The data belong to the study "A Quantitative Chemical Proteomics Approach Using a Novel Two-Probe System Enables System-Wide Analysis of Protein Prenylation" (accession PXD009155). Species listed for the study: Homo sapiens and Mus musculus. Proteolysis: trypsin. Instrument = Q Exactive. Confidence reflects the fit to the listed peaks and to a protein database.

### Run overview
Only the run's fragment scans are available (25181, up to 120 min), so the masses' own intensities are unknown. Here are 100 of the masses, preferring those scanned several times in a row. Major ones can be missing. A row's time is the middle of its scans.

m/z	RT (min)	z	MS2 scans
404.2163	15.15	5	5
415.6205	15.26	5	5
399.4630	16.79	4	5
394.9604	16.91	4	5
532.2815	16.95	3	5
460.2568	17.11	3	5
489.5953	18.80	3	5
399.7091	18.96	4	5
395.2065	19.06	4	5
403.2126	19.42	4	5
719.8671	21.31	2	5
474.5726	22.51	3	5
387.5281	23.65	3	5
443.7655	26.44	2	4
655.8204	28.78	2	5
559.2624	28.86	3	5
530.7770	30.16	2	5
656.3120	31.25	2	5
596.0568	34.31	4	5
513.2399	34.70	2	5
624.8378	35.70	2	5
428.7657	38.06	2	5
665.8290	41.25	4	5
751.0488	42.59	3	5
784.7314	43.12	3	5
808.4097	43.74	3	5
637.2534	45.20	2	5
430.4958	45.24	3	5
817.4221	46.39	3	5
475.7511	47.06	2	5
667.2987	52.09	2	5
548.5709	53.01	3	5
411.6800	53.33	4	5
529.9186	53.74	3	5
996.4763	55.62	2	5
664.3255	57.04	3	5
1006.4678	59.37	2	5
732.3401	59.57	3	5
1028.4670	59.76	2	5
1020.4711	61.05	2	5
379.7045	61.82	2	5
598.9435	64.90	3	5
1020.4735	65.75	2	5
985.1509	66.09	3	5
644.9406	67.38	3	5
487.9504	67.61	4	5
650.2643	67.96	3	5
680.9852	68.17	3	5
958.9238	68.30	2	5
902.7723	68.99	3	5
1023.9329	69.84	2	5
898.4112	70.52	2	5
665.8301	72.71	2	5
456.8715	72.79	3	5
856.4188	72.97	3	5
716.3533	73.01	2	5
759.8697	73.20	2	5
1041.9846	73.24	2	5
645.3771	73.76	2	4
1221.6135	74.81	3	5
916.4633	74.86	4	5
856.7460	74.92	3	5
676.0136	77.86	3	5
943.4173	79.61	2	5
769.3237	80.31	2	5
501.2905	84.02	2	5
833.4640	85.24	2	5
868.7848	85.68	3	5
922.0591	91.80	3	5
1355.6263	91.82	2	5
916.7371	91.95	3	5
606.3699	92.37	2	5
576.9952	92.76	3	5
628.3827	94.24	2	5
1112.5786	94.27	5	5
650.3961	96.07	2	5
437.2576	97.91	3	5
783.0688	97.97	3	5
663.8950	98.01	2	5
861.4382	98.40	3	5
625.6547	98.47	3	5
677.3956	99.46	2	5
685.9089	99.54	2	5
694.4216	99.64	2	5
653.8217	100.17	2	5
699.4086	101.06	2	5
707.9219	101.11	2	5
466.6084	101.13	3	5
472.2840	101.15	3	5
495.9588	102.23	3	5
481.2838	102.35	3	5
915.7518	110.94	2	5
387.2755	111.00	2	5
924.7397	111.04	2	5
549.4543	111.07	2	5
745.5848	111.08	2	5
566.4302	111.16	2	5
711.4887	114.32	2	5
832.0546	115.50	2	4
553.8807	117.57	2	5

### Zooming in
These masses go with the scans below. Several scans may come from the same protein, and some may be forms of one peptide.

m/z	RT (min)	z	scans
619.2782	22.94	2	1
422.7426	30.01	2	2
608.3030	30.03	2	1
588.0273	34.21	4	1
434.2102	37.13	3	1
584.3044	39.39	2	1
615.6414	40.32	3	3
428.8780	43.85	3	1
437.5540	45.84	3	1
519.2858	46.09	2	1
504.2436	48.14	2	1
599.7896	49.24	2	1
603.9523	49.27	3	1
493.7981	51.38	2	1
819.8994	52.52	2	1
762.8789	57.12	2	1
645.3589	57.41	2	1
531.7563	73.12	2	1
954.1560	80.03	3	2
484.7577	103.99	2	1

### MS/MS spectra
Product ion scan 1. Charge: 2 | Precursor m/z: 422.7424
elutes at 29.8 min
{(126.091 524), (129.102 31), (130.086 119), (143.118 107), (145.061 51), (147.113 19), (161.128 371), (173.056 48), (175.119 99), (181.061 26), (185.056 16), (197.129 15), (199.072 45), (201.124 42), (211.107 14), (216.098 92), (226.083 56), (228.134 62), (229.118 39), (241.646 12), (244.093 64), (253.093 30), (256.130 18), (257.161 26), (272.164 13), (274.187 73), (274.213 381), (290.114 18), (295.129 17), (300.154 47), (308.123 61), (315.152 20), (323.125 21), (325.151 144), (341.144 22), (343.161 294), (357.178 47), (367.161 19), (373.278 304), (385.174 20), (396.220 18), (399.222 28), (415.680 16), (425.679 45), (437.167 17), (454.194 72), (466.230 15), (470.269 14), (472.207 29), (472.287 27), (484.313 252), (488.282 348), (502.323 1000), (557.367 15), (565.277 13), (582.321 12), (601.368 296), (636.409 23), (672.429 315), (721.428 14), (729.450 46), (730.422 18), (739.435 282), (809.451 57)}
Proposed sequence: NEVELLK
Probability correct: 95%
Source protein: Ecto-NOX disulfide-thiol exchanger 1 (ENOX1, Q8TC92) (or a close relative)
What each peak is: y1 147.113 | y3 373.278 | y4 502.323 | b2 244.093 | b3 343.161 | b4 472.207 | y1-18 129.102 | y1-17 130.086 | y4-18 484.313 | b2-18 226.083 | b3-18 325.151 | b4-18 454.194 | a2 216.098

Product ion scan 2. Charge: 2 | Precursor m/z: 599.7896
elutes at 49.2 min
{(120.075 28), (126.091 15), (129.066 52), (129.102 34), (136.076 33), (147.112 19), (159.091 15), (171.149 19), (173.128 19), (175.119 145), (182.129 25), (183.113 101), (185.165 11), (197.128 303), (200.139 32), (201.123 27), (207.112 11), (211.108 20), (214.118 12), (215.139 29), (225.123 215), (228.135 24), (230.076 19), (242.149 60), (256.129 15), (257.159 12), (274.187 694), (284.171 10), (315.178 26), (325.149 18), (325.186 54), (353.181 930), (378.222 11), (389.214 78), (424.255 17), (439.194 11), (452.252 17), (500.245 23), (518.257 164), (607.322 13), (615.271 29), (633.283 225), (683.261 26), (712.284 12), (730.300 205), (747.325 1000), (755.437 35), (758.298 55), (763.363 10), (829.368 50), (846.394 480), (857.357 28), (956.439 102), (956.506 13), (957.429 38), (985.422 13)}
Proposed sequence: [Gln->pyro-Glu]-QIQVNDEDVR
Probability correct: 99%
Source protein: Ras-related protein Rab-23 (RAB23, Q9ULC3)
What each peak is: y1 175.119 | y2 274.187 | y3 389.214 | y4 518.257 | y5 633.283 | y6 747.325 | y7 846.394 | b2 225.123 | b3 353.181 | b4 452.252 | y2-17 257.159 | y4-18 500.245 | y5-18 615.271 | y6-17 730.300 | y7-17 829.368 | y8-18 956.439 | y8-17 957.429 | b2-18 207.112 | a2 197.128 | a3 325.186 | a4 424.255 | internal QV-28 200.139 | internal VN 214.118 | internal QV 228.135 | internal ND 230.076 | internal IQ 242.149

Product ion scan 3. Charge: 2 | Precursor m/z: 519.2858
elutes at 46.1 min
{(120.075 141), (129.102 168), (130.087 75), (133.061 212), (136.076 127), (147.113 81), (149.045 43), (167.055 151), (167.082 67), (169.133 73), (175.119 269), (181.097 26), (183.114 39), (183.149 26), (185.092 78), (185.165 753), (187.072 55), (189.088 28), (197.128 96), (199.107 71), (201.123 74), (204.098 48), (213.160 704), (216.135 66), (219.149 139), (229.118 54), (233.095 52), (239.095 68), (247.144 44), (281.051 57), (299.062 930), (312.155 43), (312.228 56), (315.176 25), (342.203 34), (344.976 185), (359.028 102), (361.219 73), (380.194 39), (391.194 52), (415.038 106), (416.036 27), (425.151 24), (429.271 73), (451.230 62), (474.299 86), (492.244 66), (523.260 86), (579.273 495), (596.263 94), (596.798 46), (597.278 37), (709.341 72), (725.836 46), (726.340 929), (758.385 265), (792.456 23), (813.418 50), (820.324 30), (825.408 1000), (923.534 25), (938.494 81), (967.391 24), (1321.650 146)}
Proposed sequence: VLVFSTTDR
Probability correct: 99%
Source protein: Ras-related protein Rab-23 (RAB23, Q9ULC3)
What each peak is: y1 175.119 | y3 391.194 | y4 492.244 | y5 579.273 | y6 726.340 | y7 825.408 | y8 938.494 | b2 213.160 | b3 312.228 | a2 185.165 | internal ST 189.088 | internal VF-28 219.149 | internal VF 247.144

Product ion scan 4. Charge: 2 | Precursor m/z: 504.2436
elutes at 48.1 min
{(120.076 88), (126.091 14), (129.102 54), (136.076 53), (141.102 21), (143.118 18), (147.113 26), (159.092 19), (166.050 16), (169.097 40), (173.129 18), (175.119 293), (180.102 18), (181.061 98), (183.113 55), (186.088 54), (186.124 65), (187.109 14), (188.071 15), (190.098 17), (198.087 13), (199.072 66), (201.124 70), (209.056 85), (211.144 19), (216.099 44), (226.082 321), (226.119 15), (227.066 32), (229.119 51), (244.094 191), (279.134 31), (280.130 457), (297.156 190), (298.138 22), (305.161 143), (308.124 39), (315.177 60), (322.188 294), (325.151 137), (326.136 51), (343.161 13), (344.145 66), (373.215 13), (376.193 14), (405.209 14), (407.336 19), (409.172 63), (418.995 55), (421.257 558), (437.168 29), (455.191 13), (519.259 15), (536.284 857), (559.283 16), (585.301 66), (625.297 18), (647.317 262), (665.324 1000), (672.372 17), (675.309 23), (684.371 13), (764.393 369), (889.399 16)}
Proposed sequence: ENVEDVFR
Probability correct: 99%
Source protein: Rho-related GTP-binding protein RhoF (RHOF, Q9HBH0)
What each peak is: y1 175.119 | y2 322.188 | y3 421.257 | y4 536.284 | y5 665.324 | y6 764.393 | b2 244.094 | b3 343.161 | y2-17 305.161 | y4-17 519.259 | y5-18 647.317 | b2-18 226.082 | b2-17 227.066 | b3-18 325.151 | b3-17 326.136 | a2 216.099 | internal VE-28 201.124 | internal VE 229.119 | internal VED 344.145

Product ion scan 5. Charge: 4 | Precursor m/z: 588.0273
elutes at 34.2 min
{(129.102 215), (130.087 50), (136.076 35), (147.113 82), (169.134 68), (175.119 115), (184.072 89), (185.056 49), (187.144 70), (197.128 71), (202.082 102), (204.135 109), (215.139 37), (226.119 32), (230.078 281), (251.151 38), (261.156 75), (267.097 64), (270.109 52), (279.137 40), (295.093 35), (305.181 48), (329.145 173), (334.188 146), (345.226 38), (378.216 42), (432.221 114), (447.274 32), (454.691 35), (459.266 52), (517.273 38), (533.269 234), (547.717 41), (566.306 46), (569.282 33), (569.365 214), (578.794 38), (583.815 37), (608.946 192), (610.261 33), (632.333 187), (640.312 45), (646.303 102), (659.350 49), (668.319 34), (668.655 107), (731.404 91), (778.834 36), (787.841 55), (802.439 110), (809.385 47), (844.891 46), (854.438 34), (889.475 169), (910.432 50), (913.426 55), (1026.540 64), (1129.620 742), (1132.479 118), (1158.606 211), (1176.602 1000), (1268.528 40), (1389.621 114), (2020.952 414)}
Proposed sequence: NDVPVHLSC[Carbamidomethyl]GDEHSAVVTGNNK
Probability correct: 99%
Source protein: X-linked retinitis pigmentosa GTPase regulator (RPGR, Q92834)
What each peak is: y1 147.113 | y2 261.156 | y4 432.221 | y5 533.269 | y6 632.333 | y7 731.404 | y8 802.439 | y9 889.475 | y10 1026.540 | y15^2+ 787.841 | y17^3+ 608.946 | y19 2020.952 | b2 230.078 | b3 329.145 | y1-18 129.102 | y1-17 130.087 | y11-18^2+ 569.282 | y15-18^2+ 778.834 | a2 202.082 | internal PVH 334.188 | internal PVHL 447.274

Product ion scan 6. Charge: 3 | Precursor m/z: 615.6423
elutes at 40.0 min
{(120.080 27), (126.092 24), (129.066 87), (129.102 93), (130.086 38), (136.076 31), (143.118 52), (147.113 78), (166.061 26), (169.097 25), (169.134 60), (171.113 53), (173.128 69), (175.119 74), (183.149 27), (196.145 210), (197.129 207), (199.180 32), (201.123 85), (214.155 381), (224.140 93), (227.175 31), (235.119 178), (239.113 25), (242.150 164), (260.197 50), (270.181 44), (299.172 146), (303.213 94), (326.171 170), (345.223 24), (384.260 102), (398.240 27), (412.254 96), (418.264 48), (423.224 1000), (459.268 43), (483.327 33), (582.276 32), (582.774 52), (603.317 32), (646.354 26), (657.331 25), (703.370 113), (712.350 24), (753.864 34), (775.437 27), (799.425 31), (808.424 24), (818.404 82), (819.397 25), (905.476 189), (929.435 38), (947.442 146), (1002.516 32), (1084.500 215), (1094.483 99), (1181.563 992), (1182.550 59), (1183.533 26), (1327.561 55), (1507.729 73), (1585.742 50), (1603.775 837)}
Proposed sequence: QIPPLDPHEN[Deamidated]GNNGTIK
Probability correct: 98%
Source protein: Ras-related protein Rab-31 (RAB31, Q13636)
What each peak is: y1 147.113 | y2 260.197 | y4 418.264 | y6 646.354 | y7 703.370 | y8 818.404 | y9 947.442 | y10 1084.500 | y11 1181.563 | y14^2+ 753.864 | y15 1603.775 | b2 242.150 | b15 1585.742 | y1-18 129.102 | y1-17 130.086 | y4-17^2+ 201.123 | y9-18 929.435 | y11-18^2+ 582.276 | y11-17^2+ 582.774 | b2-18 224.140 | b11-17 1182.550 | a2 214.155 | internal PH 235.119 | internal PLD 326.171 | internal PPLD 423.224

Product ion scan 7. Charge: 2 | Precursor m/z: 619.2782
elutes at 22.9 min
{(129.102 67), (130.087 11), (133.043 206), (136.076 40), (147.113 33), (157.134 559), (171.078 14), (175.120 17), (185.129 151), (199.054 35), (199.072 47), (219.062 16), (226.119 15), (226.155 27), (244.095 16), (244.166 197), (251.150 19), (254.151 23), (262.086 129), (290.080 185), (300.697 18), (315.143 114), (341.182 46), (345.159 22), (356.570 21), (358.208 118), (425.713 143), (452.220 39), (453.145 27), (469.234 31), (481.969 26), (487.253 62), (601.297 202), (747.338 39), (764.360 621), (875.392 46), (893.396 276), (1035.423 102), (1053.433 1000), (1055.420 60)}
Proposed sequence: AIC[Carbamidomethyl]EYNENPK
Probability correct: 99%
Source protein: X-linked retinitis pigmentosa GTPase regulator (RPGR, Q92834)
What each peak is: y1 147.113 | y2 244.166 | y3 358.208 | y4 487.253 | y5 601.297 | y6 764.360 | y7 893.396 | y8 1053.433 | b2 185.129 | b3 345.159 | y1-18 129.102 | y1-17 130.087 | y2-18 226.155 | y3-17 341.182 | y6-17 747.338 | y7-18 875.392 | y8-18 1035.423 | a2 157.134 | internal NE 244.095 | internal C[Carbamidomethyl]E-28 262.086 | internal C[Carbamidomethyl]E 290.080 | internal C[Carbamidomethyl]EY 453.145 | imm(C(cam)) 133.043 | imm(Y) 136.076

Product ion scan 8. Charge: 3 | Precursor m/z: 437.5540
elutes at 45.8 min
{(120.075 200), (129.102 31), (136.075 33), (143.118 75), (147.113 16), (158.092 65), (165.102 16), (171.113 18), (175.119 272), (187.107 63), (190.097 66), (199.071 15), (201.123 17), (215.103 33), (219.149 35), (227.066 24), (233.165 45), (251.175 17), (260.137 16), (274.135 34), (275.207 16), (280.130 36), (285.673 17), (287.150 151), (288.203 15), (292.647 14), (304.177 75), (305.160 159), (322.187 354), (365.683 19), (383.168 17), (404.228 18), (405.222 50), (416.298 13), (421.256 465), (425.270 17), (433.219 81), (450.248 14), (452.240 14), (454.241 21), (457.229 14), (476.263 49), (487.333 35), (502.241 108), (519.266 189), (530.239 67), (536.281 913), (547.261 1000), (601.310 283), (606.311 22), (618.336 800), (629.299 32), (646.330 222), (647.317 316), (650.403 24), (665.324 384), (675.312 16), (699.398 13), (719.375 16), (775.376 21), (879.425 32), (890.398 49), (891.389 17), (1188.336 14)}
Against scan 4, this peptide measures about 303.17 Da heavier. Recurring here: that scan's y1, y2, y3, y4 and y5. Moved by the same mass: that scan's b2 to 547.261 (b4 here), b3 to 646.330 (b5 here).
Proposed sequence: FRENVEDVFR
Probability correct: 99%
Source protein: Rho-related GTP-binding protein RhoF (RHOF, Q9HBH0)
What each peak is: y1 175.119 | y2 322.187 | y3 421.256 | y4 536.281 | y5 665.324 | b2 304.177 | b3 433.219 | b4 547.261 | b4^2+ 274.135 | b5 646.330 | b6 775.376 | b7 890.398 | y1-17 158.092 | y2-17 305.160 | y3-17 404.228 | y5-18 647.317 | b2-17 287.150 | b4-17 530.239 | b5-17 629.299 | a3 405.222 | a4 519.266 | a5 618.336 | internal DV-28 187.107 | internal DV 215.103

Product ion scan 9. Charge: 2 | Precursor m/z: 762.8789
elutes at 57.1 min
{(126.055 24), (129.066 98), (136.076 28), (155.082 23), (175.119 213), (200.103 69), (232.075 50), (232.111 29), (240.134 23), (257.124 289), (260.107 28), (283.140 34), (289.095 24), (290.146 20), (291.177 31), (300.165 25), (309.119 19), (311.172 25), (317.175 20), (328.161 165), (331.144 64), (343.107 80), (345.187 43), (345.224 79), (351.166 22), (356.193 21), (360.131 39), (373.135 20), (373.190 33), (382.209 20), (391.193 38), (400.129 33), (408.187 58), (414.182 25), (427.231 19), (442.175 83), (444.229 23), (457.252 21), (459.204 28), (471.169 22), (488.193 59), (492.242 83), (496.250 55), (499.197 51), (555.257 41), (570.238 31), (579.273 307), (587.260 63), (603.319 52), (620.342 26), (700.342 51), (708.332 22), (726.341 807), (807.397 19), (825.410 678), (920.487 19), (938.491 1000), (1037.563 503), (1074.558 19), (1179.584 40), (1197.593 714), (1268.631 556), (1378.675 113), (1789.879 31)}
Compared with scan 3, the neutral mass is about 487.19 Da heavier. Shared peaks include scan 3's y1, y3, y4, y5, y6, y7 and y8. Shifted by that mass: that scan's b2 to 700.342 (b7 here).
Proposed sequence: GAQAC[Carbamidomethyl]VLVFSTTDR
Probability correct: 99%
Source protein: Ras-related protein Rab-23 (RAB23, Q9ULC3)
What each peak is: y1 175.119 | y2 290.146 | y3 391.193 | y4 492.242 | y5 579.273 | y6 726.341 | y7 825.410 | y8 938.491 | y9 1037.563 | y10 1197.593 | y11 1268.631 | b2 129.066 | b3 257.124 | b4 328.161 | b5 488.193 | b6 587.260 | b7 700.342 | y6-18 708.332 | y7-18 807.397 | y8-18 920.487 | y10-18 1179.584 | y12-18 1378.675 | b5-17 471.169 | b6-17 570.238 | a4 300.165 | internal AQ 200.103 | internal AC[Carbamidomethyl] 232.075 | internal C[Carbamidomethyl]V-28 232.111 | internal C[Carbamidomethyl]V 260.107 | internal AC[Carbamidomethyl]V 331.144 | internal QAC[Carbamidomethyl] 360.131 | internal C[Carbamidomethyl]VL 373.190 | internal AC[Carbamidomethyl]VL 444.229 | internal QAC[Carbamidomethyl]V 459.204

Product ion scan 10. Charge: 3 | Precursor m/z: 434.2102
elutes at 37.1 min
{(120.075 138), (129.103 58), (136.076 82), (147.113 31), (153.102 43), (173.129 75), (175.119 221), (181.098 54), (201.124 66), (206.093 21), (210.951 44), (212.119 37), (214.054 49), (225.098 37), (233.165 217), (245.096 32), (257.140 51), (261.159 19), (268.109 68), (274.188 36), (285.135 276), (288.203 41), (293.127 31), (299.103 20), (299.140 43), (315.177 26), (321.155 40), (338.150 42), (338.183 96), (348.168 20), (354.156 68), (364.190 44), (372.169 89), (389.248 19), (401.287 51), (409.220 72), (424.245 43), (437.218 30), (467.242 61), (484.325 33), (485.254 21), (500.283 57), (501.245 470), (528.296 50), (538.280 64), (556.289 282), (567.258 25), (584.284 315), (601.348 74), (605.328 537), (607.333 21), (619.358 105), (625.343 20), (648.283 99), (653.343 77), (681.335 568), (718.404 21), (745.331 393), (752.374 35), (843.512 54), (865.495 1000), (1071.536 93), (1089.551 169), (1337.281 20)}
Proposed sequence: FHSLAPM[Oxidation]YYR
Probability correct: 99%
Source protein: Ras-related protein Rab-31 (RAB31, Q13636)
What each peak is: y1 175.119 | y2 338.183 | y3 501.245 | y4 648.283 | y5 745.331 | b2 285.135 | b3 372.169 | b4 485.254 | b5 556.289 | b6 653.343 | y2-17 321.155 | y4-64 584.284 | y5-64 681.335 | y6-64 752.374 | y9-64 1089.551 | b3-18 354.156 | b4-18 467.242 | b5-18 538.280 | a2 257.140 | a5 528.296 | a6 625.343 | internal HSLA 409.220 | imm(Y) 136.076

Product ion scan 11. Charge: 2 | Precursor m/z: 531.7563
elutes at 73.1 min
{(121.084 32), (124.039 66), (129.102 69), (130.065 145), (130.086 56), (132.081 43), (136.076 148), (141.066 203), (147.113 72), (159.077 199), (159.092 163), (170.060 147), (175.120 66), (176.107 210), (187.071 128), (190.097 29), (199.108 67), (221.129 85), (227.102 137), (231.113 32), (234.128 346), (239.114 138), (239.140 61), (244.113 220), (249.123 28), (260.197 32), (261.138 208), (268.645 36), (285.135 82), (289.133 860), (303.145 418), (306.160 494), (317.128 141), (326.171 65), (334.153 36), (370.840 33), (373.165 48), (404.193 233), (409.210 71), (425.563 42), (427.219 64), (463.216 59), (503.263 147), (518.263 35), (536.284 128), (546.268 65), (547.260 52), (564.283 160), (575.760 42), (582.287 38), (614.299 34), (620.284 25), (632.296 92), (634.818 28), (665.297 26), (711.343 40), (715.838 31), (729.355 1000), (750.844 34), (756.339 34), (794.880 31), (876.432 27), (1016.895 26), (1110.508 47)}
Proposed sequence: WFPEVTHF
Probability correct: 99%
Source protein: Rho-related GTP-binding protein RhoF (RHOF, Q9HBH0)
What each peak is: y2 303.145 | y3 404.193 | y4 503.263 | y5 632.296 | y6 729.355 | y7 876.432 | b2 334.153 | y2-18 285.135 | y5-18 614.299 | y6-18 711.343 | a2 306.160 | internal PEV 326.171 | internal PEVT 427.219 | imm(W) 159.092

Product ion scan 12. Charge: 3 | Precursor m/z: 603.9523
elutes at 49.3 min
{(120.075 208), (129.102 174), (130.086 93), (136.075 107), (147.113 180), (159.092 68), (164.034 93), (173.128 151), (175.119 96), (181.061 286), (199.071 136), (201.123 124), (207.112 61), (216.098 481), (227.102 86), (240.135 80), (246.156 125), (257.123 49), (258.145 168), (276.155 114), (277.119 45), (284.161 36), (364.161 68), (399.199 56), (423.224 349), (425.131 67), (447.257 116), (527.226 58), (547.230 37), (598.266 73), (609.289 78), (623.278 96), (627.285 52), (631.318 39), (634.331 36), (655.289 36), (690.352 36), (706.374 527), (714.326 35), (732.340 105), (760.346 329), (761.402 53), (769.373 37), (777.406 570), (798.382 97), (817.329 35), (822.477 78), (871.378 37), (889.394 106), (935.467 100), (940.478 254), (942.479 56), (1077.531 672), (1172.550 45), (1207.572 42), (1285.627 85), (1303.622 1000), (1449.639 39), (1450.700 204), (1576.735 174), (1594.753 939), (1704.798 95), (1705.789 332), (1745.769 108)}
Proposed sequence: SQGSFPEHYAPSVFEK
Probability correct: 99%
Source protein: Rho-related GTP-binding protein RhoF (RHOF, Q9HBH0)
What each peak is: y1 147.113 | y2 276.155 | y3 423.224 | y6 706.374 | y7 777.406 | y8 940.478 | y9 1077.531 | y11 1303.622 | y12 1450.700 | y13^2+ 769.373 | y14 1594.753 | b2 216.098 | y1-18 129.102 | y1-17 130.086 | y2-18 258.145 | y11-18 1285.627 | y14-18 1576.735 | y15-18 1704.798 | y15-17 1705.789 | b2-17 199.071 | internal PE 227.102 | internal FE 277.119 | internal PSV 284.161 | internal PEH 364.161 | internal PEHY 527.226 | internal PEHYA 598.266 | imm(Y) 136.075

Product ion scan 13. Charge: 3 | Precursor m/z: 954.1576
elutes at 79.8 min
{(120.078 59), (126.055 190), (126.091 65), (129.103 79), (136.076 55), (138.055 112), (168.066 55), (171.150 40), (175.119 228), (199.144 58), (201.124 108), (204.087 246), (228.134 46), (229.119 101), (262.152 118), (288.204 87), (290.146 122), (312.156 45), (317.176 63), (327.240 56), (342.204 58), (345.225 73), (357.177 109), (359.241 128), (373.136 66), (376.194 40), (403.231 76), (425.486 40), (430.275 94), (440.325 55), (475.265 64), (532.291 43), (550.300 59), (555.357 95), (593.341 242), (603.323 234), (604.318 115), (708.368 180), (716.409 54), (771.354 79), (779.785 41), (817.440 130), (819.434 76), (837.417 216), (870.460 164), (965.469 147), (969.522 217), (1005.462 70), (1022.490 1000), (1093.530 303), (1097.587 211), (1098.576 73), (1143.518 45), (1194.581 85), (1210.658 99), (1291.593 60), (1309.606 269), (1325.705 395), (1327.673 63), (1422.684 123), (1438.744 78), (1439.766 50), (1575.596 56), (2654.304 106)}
Proposed sequence: KVVLDGEEVQIDILDTAGQEDYAAIR
Probability correct: 99%
Source protein: Ras-related protein Ral-B (RALB, P11234) (or a close relative)
What each peak is: y1 175.119 | y2 288.204 | y3 359.241 | y4 430.275 | y5 593.341 | y6 708.368 | y7 837.417 | y8 965.469 | y9 1022.490 | y10 1093.530 | y11 1194.581 | y12 1309.606 | y13 1422.684 | b3 327.240 | b4 440.325 | b5 555.357 | b8 870.460 | b9 969.522 | b10 1097.587 | b11 1210.658 | b12 1325.705 | y9-17 1005.462 | y12-18 1291.593 | internal VV-28 171.150 | internal VV 199.144 | internal LD-28 201.124 | internal VQ 228.134 | internal LD 229.119 | internal IDI 342.204 | internal EVQ 357.177 | internal QED 373.136 | imm(Y) 136.076

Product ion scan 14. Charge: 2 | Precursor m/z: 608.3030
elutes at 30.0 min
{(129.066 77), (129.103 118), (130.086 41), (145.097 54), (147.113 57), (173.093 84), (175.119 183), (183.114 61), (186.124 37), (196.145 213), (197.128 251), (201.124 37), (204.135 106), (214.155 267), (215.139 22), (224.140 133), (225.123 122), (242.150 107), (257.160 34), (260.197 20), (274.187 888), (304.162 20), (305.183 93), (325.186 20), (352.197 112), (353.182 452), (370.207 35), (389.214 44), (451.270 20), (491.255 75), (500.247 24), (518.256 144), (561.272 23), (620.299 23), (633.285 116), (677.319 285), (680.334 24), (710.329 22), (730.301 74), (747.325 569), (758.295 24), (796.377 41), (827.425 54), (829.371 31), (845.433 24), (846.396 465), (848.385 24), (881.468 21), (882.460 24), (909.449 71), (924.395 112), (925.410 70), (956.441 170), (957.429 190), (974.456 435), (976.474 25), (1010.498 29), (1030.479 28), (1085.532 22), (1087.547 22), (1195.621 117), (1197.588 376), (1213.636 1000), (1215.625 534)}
Relative to scan 2, this peptide measures about 17.03 Da heavier. The peaks in common include that scan's y1, y2, y3, y4, y5, y6 and y7. Shifted by that mass: scan 2's b2 to 242.150, b3 to 370.207.
Proposed sequence: QIQVNDEDVR
Probability correct: 99%
Source protein: Ras-related protein Rab-23 (RAB23, Q9ULC3)
What each peak is: y1 175.119 | y2 274.187 | y3 389.214 | y4 518.256 | y5 633.285 | y6 747.325 | y7 846.396 | y8 974.456 | y9 1087.547 | b2 242.150 | b3 370.207 | y2-17 257.160 | y4-18 500.247 | y6-17 730.301 | y7-17 829.371 | y8-18 956.441 | y8-17 957.429 | b2-18 224.140 | b2-17 225.123 | b3-18 352.197 | b3-17 353.182 | b4-18 451.270 | b6-18 680.334 | a2 214.155

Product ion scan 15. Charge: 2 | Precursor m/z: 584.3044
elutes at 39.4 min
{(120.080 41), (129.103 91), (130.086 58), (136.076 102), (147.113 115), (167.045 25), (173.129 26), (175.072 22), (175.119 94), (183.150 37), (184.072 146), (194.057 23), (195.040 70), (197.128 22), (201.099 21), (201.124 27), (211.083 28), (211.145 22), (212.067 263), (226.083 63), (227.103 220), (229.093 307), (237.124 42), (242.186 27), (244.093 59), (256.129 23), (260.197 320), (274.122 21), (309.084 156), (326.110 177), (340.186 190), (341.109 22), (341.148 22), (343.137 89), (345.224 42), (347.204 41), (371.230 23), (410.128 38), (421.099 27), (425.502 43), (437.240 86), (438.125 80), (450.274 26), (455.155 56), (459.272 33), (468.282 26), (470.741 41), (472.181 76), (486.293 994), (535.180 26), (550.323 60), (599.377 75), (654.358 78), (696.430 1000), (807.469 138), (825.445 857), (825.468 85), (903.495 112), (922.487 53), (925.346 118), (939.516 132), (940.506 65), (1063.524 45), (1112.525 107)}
Proposed sequence: NNNEPLPEIK
Probability correct: 99%
Source protein: X-linked retinitis pigmentosa GTPase regulator (RPGR, Q92834)
What each peak is: y1 147.113 | y2 260.197 | y4 486.293 | y5 599.377 | y6 696.430 | y7 825.468 | y8 939.516 | b2 229.093 | b3 343.137 | b4 472.181 | y1-18 129.103 | y1-17 130.086 | y2-18 242.186 | y3-18 371.230 | y4-18 468.282 | y7-18 807.469 | y8-17 922.487 | b2-18 211.083 | b2-17 212.067 | b3-17 326.110 | b4-17 455.155 | a2 201.099 | internal PL-28 183.150 | internal PL 211.145 | internal NE-18 226.083 | internal EP 227.103 | internal NE 244.093 | internal EPL 340.186 | internal NEP 341.148 | internal EPLP 437.240 | internal PLPEI 550.323

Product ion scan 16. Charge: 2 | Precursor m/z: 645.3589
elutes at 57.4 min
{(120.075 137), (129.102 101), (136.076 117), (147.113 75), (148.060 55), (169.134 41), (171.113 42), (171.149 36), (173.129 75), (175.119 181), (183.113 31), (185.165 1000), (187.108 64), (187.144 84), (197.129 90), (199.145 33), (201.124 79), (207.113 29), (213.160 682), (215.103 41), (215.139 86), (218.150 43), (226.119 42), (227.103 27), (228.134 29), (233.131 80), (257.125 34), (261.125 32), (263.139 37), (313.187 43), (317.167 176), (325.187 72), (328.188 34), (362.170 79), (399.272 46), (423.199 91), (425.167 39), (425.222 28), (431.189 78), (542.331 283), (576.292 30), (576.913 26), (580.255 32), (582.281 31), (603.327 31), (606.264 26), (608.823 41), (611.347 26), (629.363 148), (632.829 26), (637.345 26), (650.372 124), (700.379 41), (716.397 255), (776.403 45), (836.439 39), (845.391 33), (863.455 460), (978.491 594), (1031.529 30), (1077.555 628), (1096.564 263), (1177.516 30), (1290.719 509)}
Proposed sequence: VIVDFSSPNIAK
Probability correct: 99%
Source protein: Arginine--tRNA ligase, cytoplasmic (RARS1, P54136)
What each peak is: y1 147.113 | y2 218.150 | y5 542.331 | y6 629.363 | y7 716.397 | y8 863.455 | y9 978.491 | y10 1077.555 | b2 213.160 | y1-18 129.102 | y2-17 201.124 | y6-18 611.347 | a2 185.165 | internal VD-28 187.108 | internal VD 215.103 | internal NI 228.134 | internal PNI 325.187 | internal IVD 328.188 | internal VDF 362.170

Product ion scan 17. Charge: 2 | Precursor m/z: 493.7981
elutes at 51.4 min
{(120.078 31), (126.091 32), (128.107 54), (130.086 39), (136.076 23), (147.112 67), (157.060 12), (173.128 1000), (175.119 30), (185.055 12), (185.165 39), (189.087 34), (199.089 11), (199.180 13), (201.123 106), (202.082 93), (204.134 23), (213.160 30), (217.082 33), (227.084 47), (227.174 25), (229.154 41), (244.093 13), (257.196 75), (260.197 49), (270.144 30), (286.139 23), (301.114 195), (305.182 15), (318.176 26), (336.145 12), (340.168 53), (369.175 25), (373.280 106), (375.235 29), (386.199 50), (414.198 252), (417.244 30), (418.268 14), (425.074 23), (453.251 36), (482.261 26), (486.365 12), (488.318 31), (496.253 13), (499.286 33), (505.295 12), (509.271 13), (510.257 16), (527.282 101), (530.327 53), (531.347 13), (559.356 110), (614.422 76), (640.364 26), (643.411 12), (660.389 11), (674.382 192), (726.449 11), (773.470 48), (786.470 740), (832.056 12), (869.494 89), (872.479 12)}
Proposed sequence: SIGDQIILK
Probability correct: 99%
Source protein: X-linked retinitis pigmentosa GTPase regulator (RPGR, Q92834)
What each peak is: y1 147.112 | y2 260.197 | y3 373.280 | y4 486.365 | y5 614.422 | y7 786.470 | b2 201.123 | y1-17 130.086 | a2 173.128 | internal II-28 199.180 | internal II 227.174 | internal DQ 244.093 | internal IGD 286.139 | internal GDQ 301.114 | internal IGDQ 414.198

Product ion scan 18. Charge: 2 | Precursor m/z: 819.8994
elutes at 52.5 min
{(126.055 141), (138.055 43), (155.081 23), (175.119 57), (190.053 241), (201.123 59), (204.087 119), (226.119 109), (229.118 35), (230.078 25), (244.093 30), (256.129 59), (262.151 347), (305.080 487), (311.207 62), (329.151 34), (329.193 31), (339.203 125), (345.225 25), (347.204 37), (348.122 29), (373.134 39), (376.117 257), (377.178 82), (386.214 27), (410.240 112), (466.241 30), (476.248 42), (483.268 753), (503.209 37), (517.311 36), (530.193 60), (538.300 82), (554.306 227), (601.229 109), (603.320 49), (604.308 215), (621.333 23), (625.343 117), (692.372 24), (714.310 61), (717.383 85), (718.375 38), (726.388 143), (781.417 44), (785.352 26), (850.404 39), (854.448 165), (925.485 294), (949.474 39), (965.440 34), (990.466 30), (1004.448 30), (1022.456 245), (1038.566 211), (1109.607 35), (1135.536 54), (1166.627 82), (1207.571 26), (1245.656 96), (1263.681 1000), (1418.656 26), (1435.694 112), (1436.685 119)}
Proposed sequence: [Acetyl]-M[Oxidation]DAPGALAQTAAPGPGR
Probability correct: 99%
Source protein: Rho-related GTP-binding protein RhoF (RHOF, Q9HBH0)
What each peak is: y1 175.119 | y3 329.193 | y4 386.214 | y5 483.268 | y6 554.306 | y7 625.343 | y8 726.388 | y9 854.448 | y10 925.485 | y11 1038.566 | y12 1109.607 | y13 1166.627 | y14 1263.681 | b1 190.053 | b2 305.080 | b3 376.117 | b5 530.193 | b6 601.229 | b7 714.310 | b8 785.352 | y5-17 466.241 | a3 348.122 | internal PG 155.081 | internal APG 226.119 | internal PGAL 339.203 | internal PGALA 410.240 | internal PGALAQ 538.300

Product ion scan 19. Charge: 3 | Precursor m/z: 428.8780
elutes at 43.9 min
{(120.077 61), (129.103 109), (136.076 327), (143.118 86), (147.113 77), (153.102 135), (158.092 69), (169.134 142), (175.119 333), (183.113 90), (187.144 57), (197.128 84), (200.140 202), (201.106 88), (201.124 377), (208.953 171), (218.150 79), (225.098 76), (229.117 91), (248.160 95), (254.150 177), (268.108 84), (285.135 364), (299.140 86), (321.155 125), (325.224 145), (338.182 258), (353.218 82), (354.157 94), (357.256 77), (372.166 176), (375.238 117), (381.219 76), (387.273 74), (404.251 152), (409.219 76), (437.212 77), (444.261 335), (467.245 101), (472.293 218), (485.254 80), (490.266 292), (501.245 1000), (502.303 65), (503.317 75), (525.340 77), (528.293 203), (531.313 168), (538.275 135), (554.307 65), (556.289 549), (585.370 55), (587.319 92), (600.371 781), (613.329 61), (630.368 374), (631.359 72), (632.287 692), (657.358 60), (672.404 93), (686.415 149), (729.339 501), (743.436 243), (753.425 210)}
Against scan 10, the neutral mass is about 16.00 Da lighter. Shared peaks include that scan's b2, b3, b4, b5, y1, y2 and y3. Shifted by that mass: scan 10's y4 to 632.287, y5 to 729.339.
Proposed sequence: FHSLAPMYYR
Probability correct: 99%
Source protein: Ras-related protein Rab-31 (RAB31, Q13636)
What each peak is: y1 175.119 | y2 338.182 | y3 501.245 | y4 632.287 | y5 729.339 | b2 285.135 | b3 372.166 | b4 485.254 | b5 556.289 | y1-17 158.092 | y2-17 321.155 | b3-18 354.157 | b4-18 467.245 | b5-18 538.275 | a5 528.293 | internal SL-18 183.113 | internal SL 201.124 | internal HS 225.098 | internal HSLA 409.219 | imm(Y) 136.076

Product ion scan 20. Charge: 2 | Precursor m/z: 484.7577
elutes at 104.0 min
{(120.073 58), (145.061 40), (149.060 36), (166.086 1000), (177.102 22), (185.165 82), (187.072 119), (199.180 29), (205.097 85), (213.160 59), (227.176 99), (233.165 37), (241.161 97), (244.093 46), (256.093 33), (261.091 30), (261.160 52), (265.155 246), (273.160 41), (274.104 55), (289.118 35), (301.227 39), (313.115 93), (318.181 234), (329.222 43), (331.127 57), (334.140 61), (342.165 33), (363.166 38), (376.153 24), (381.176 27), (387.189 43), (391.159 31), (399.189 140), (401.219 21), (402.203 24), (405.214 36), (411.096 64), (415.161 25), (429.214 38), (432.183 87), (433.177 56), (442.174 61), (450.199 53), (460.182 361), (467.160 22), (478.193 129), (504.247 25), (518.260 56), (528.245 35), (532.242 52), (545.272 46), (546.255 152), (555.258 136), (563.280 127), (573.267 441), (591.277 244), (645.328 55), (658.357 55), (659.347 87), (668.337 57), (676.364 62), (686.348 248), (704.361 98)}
Proposed sequence: SGEGFLLVF
Probability correct: 99%
Source protein: Ras-related protein Ral-B (RALB, P11234)
What each peak is: y1 166.086 | y2 265.155 | b2 145.061 | b3 274.104 | b4 331.127 | b5 478.193 | b6 591.277 | b7 704.361 | b3-18 256.093 | b4-18 313.115 | b5-18 460.182 | b6-18 573.267 | b7-18 686.348 | a5 450.199 | a6 563.280 | a7 676.364 | internal GF-28 177.102 | internal LV-28 185.165 | internal GE 187.072 | internal LL-28 199.180 | internal GF 205.097 | internal LV 213.160 | internal LL 227.176 | internal FL-28 233.165 | internal GEG 244.093 | internal FL 261.160 | internal GFL 318.181 | internal EGF 334.140 | internal GEGF 391.159

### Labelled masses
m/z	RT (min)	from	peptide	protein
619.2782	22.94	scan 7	AIC[Carbamidomethyl]EYNENPK	RPGR
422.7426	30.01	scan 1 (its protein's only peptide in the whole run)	NEVELLK	ENOX1 (or a close relative) (rests on one peptide)
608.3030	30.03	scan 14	QIQVNDEDVR	RAB23
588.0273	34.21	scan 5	NDVPVHLSC[Carbamidomethyl]GDEHSAVVTGNNK	RPGR
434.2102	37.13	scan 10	FHSLAPM[Oxidation]YYR	RAB31
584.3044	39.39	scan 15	NNNEPLPEIK	RPGR
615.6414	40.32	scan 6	QIPPLDPHEN[Deamidated]GNNGTIK	RAB31
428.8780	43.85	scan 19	FHSLAPMYYR	RAB31
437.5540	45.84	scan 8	FRENVEDVFR	RHOF
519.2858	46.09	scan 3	VLVFSTTDR	RAB23
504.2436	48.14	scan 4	ENVEDVFR	RHOF
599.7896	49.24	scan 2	[Gln->pyro-Glu]-QIQVNDEDVR	RAB23
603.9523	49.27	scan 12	SQGSFPEHYAPSVFEK	RHOF
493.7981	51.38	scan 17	SIGDQIILK	RPGR
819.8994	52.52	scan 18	[Acetyl]-M[Oxidation]DAPGALAQTAAPGPGR	RHOF
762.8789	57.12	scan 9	GAQAC[Carbamidomethyl]VLVFSTTDR	RAB23
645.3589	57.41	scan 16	VIVDFSSPNIAK	RARS1
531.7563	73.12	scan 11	WFPEVTHF	RHOF
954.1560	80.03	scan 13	KVVLDGEEVQIDILDTAGQEDYAAIR	RALB (or a close relative)
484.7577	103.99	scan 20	SGEGFLLVF	RALB

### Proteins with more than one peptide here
- Scans 2, 3, 9 and 14: 3 peptides of Ras-related protein Rab-23 (RAB23, Q9ULC3). These scans cover residues 50-59 and 81-94 of its 237 residues.
- Scans 4, 8, 11, 12 and 18: 5 peptides of Rho-related GTP-binding protein RhoF (RHOF, Q9HBH0). These scans cover residues 1-17, 40-55, 113-120 and 177-186 of its 211 residues.
- Scans 5, 7, 15 and 17: 4 peptides of X-linked retinitis pigmentosa GTPase regulator (RPGR, Q92834). These scans cover residues 34-55, 912-921 and 969-987 of its 1020 residues.
- Scans 6, 10 and 19: 2 peptides of Ras-related protein Rab-31 (RAB31, Q13636). These scans cover residues 68-77 and 166-182 of its 195 residues.
- Scans 13 and 20: 2 peptides of Ras-related protein Ral-B (RALB, P11234). These scans cover residues 54-79 and 85-93 of its 206 residues. 1 of the peptides could also come from a close relative.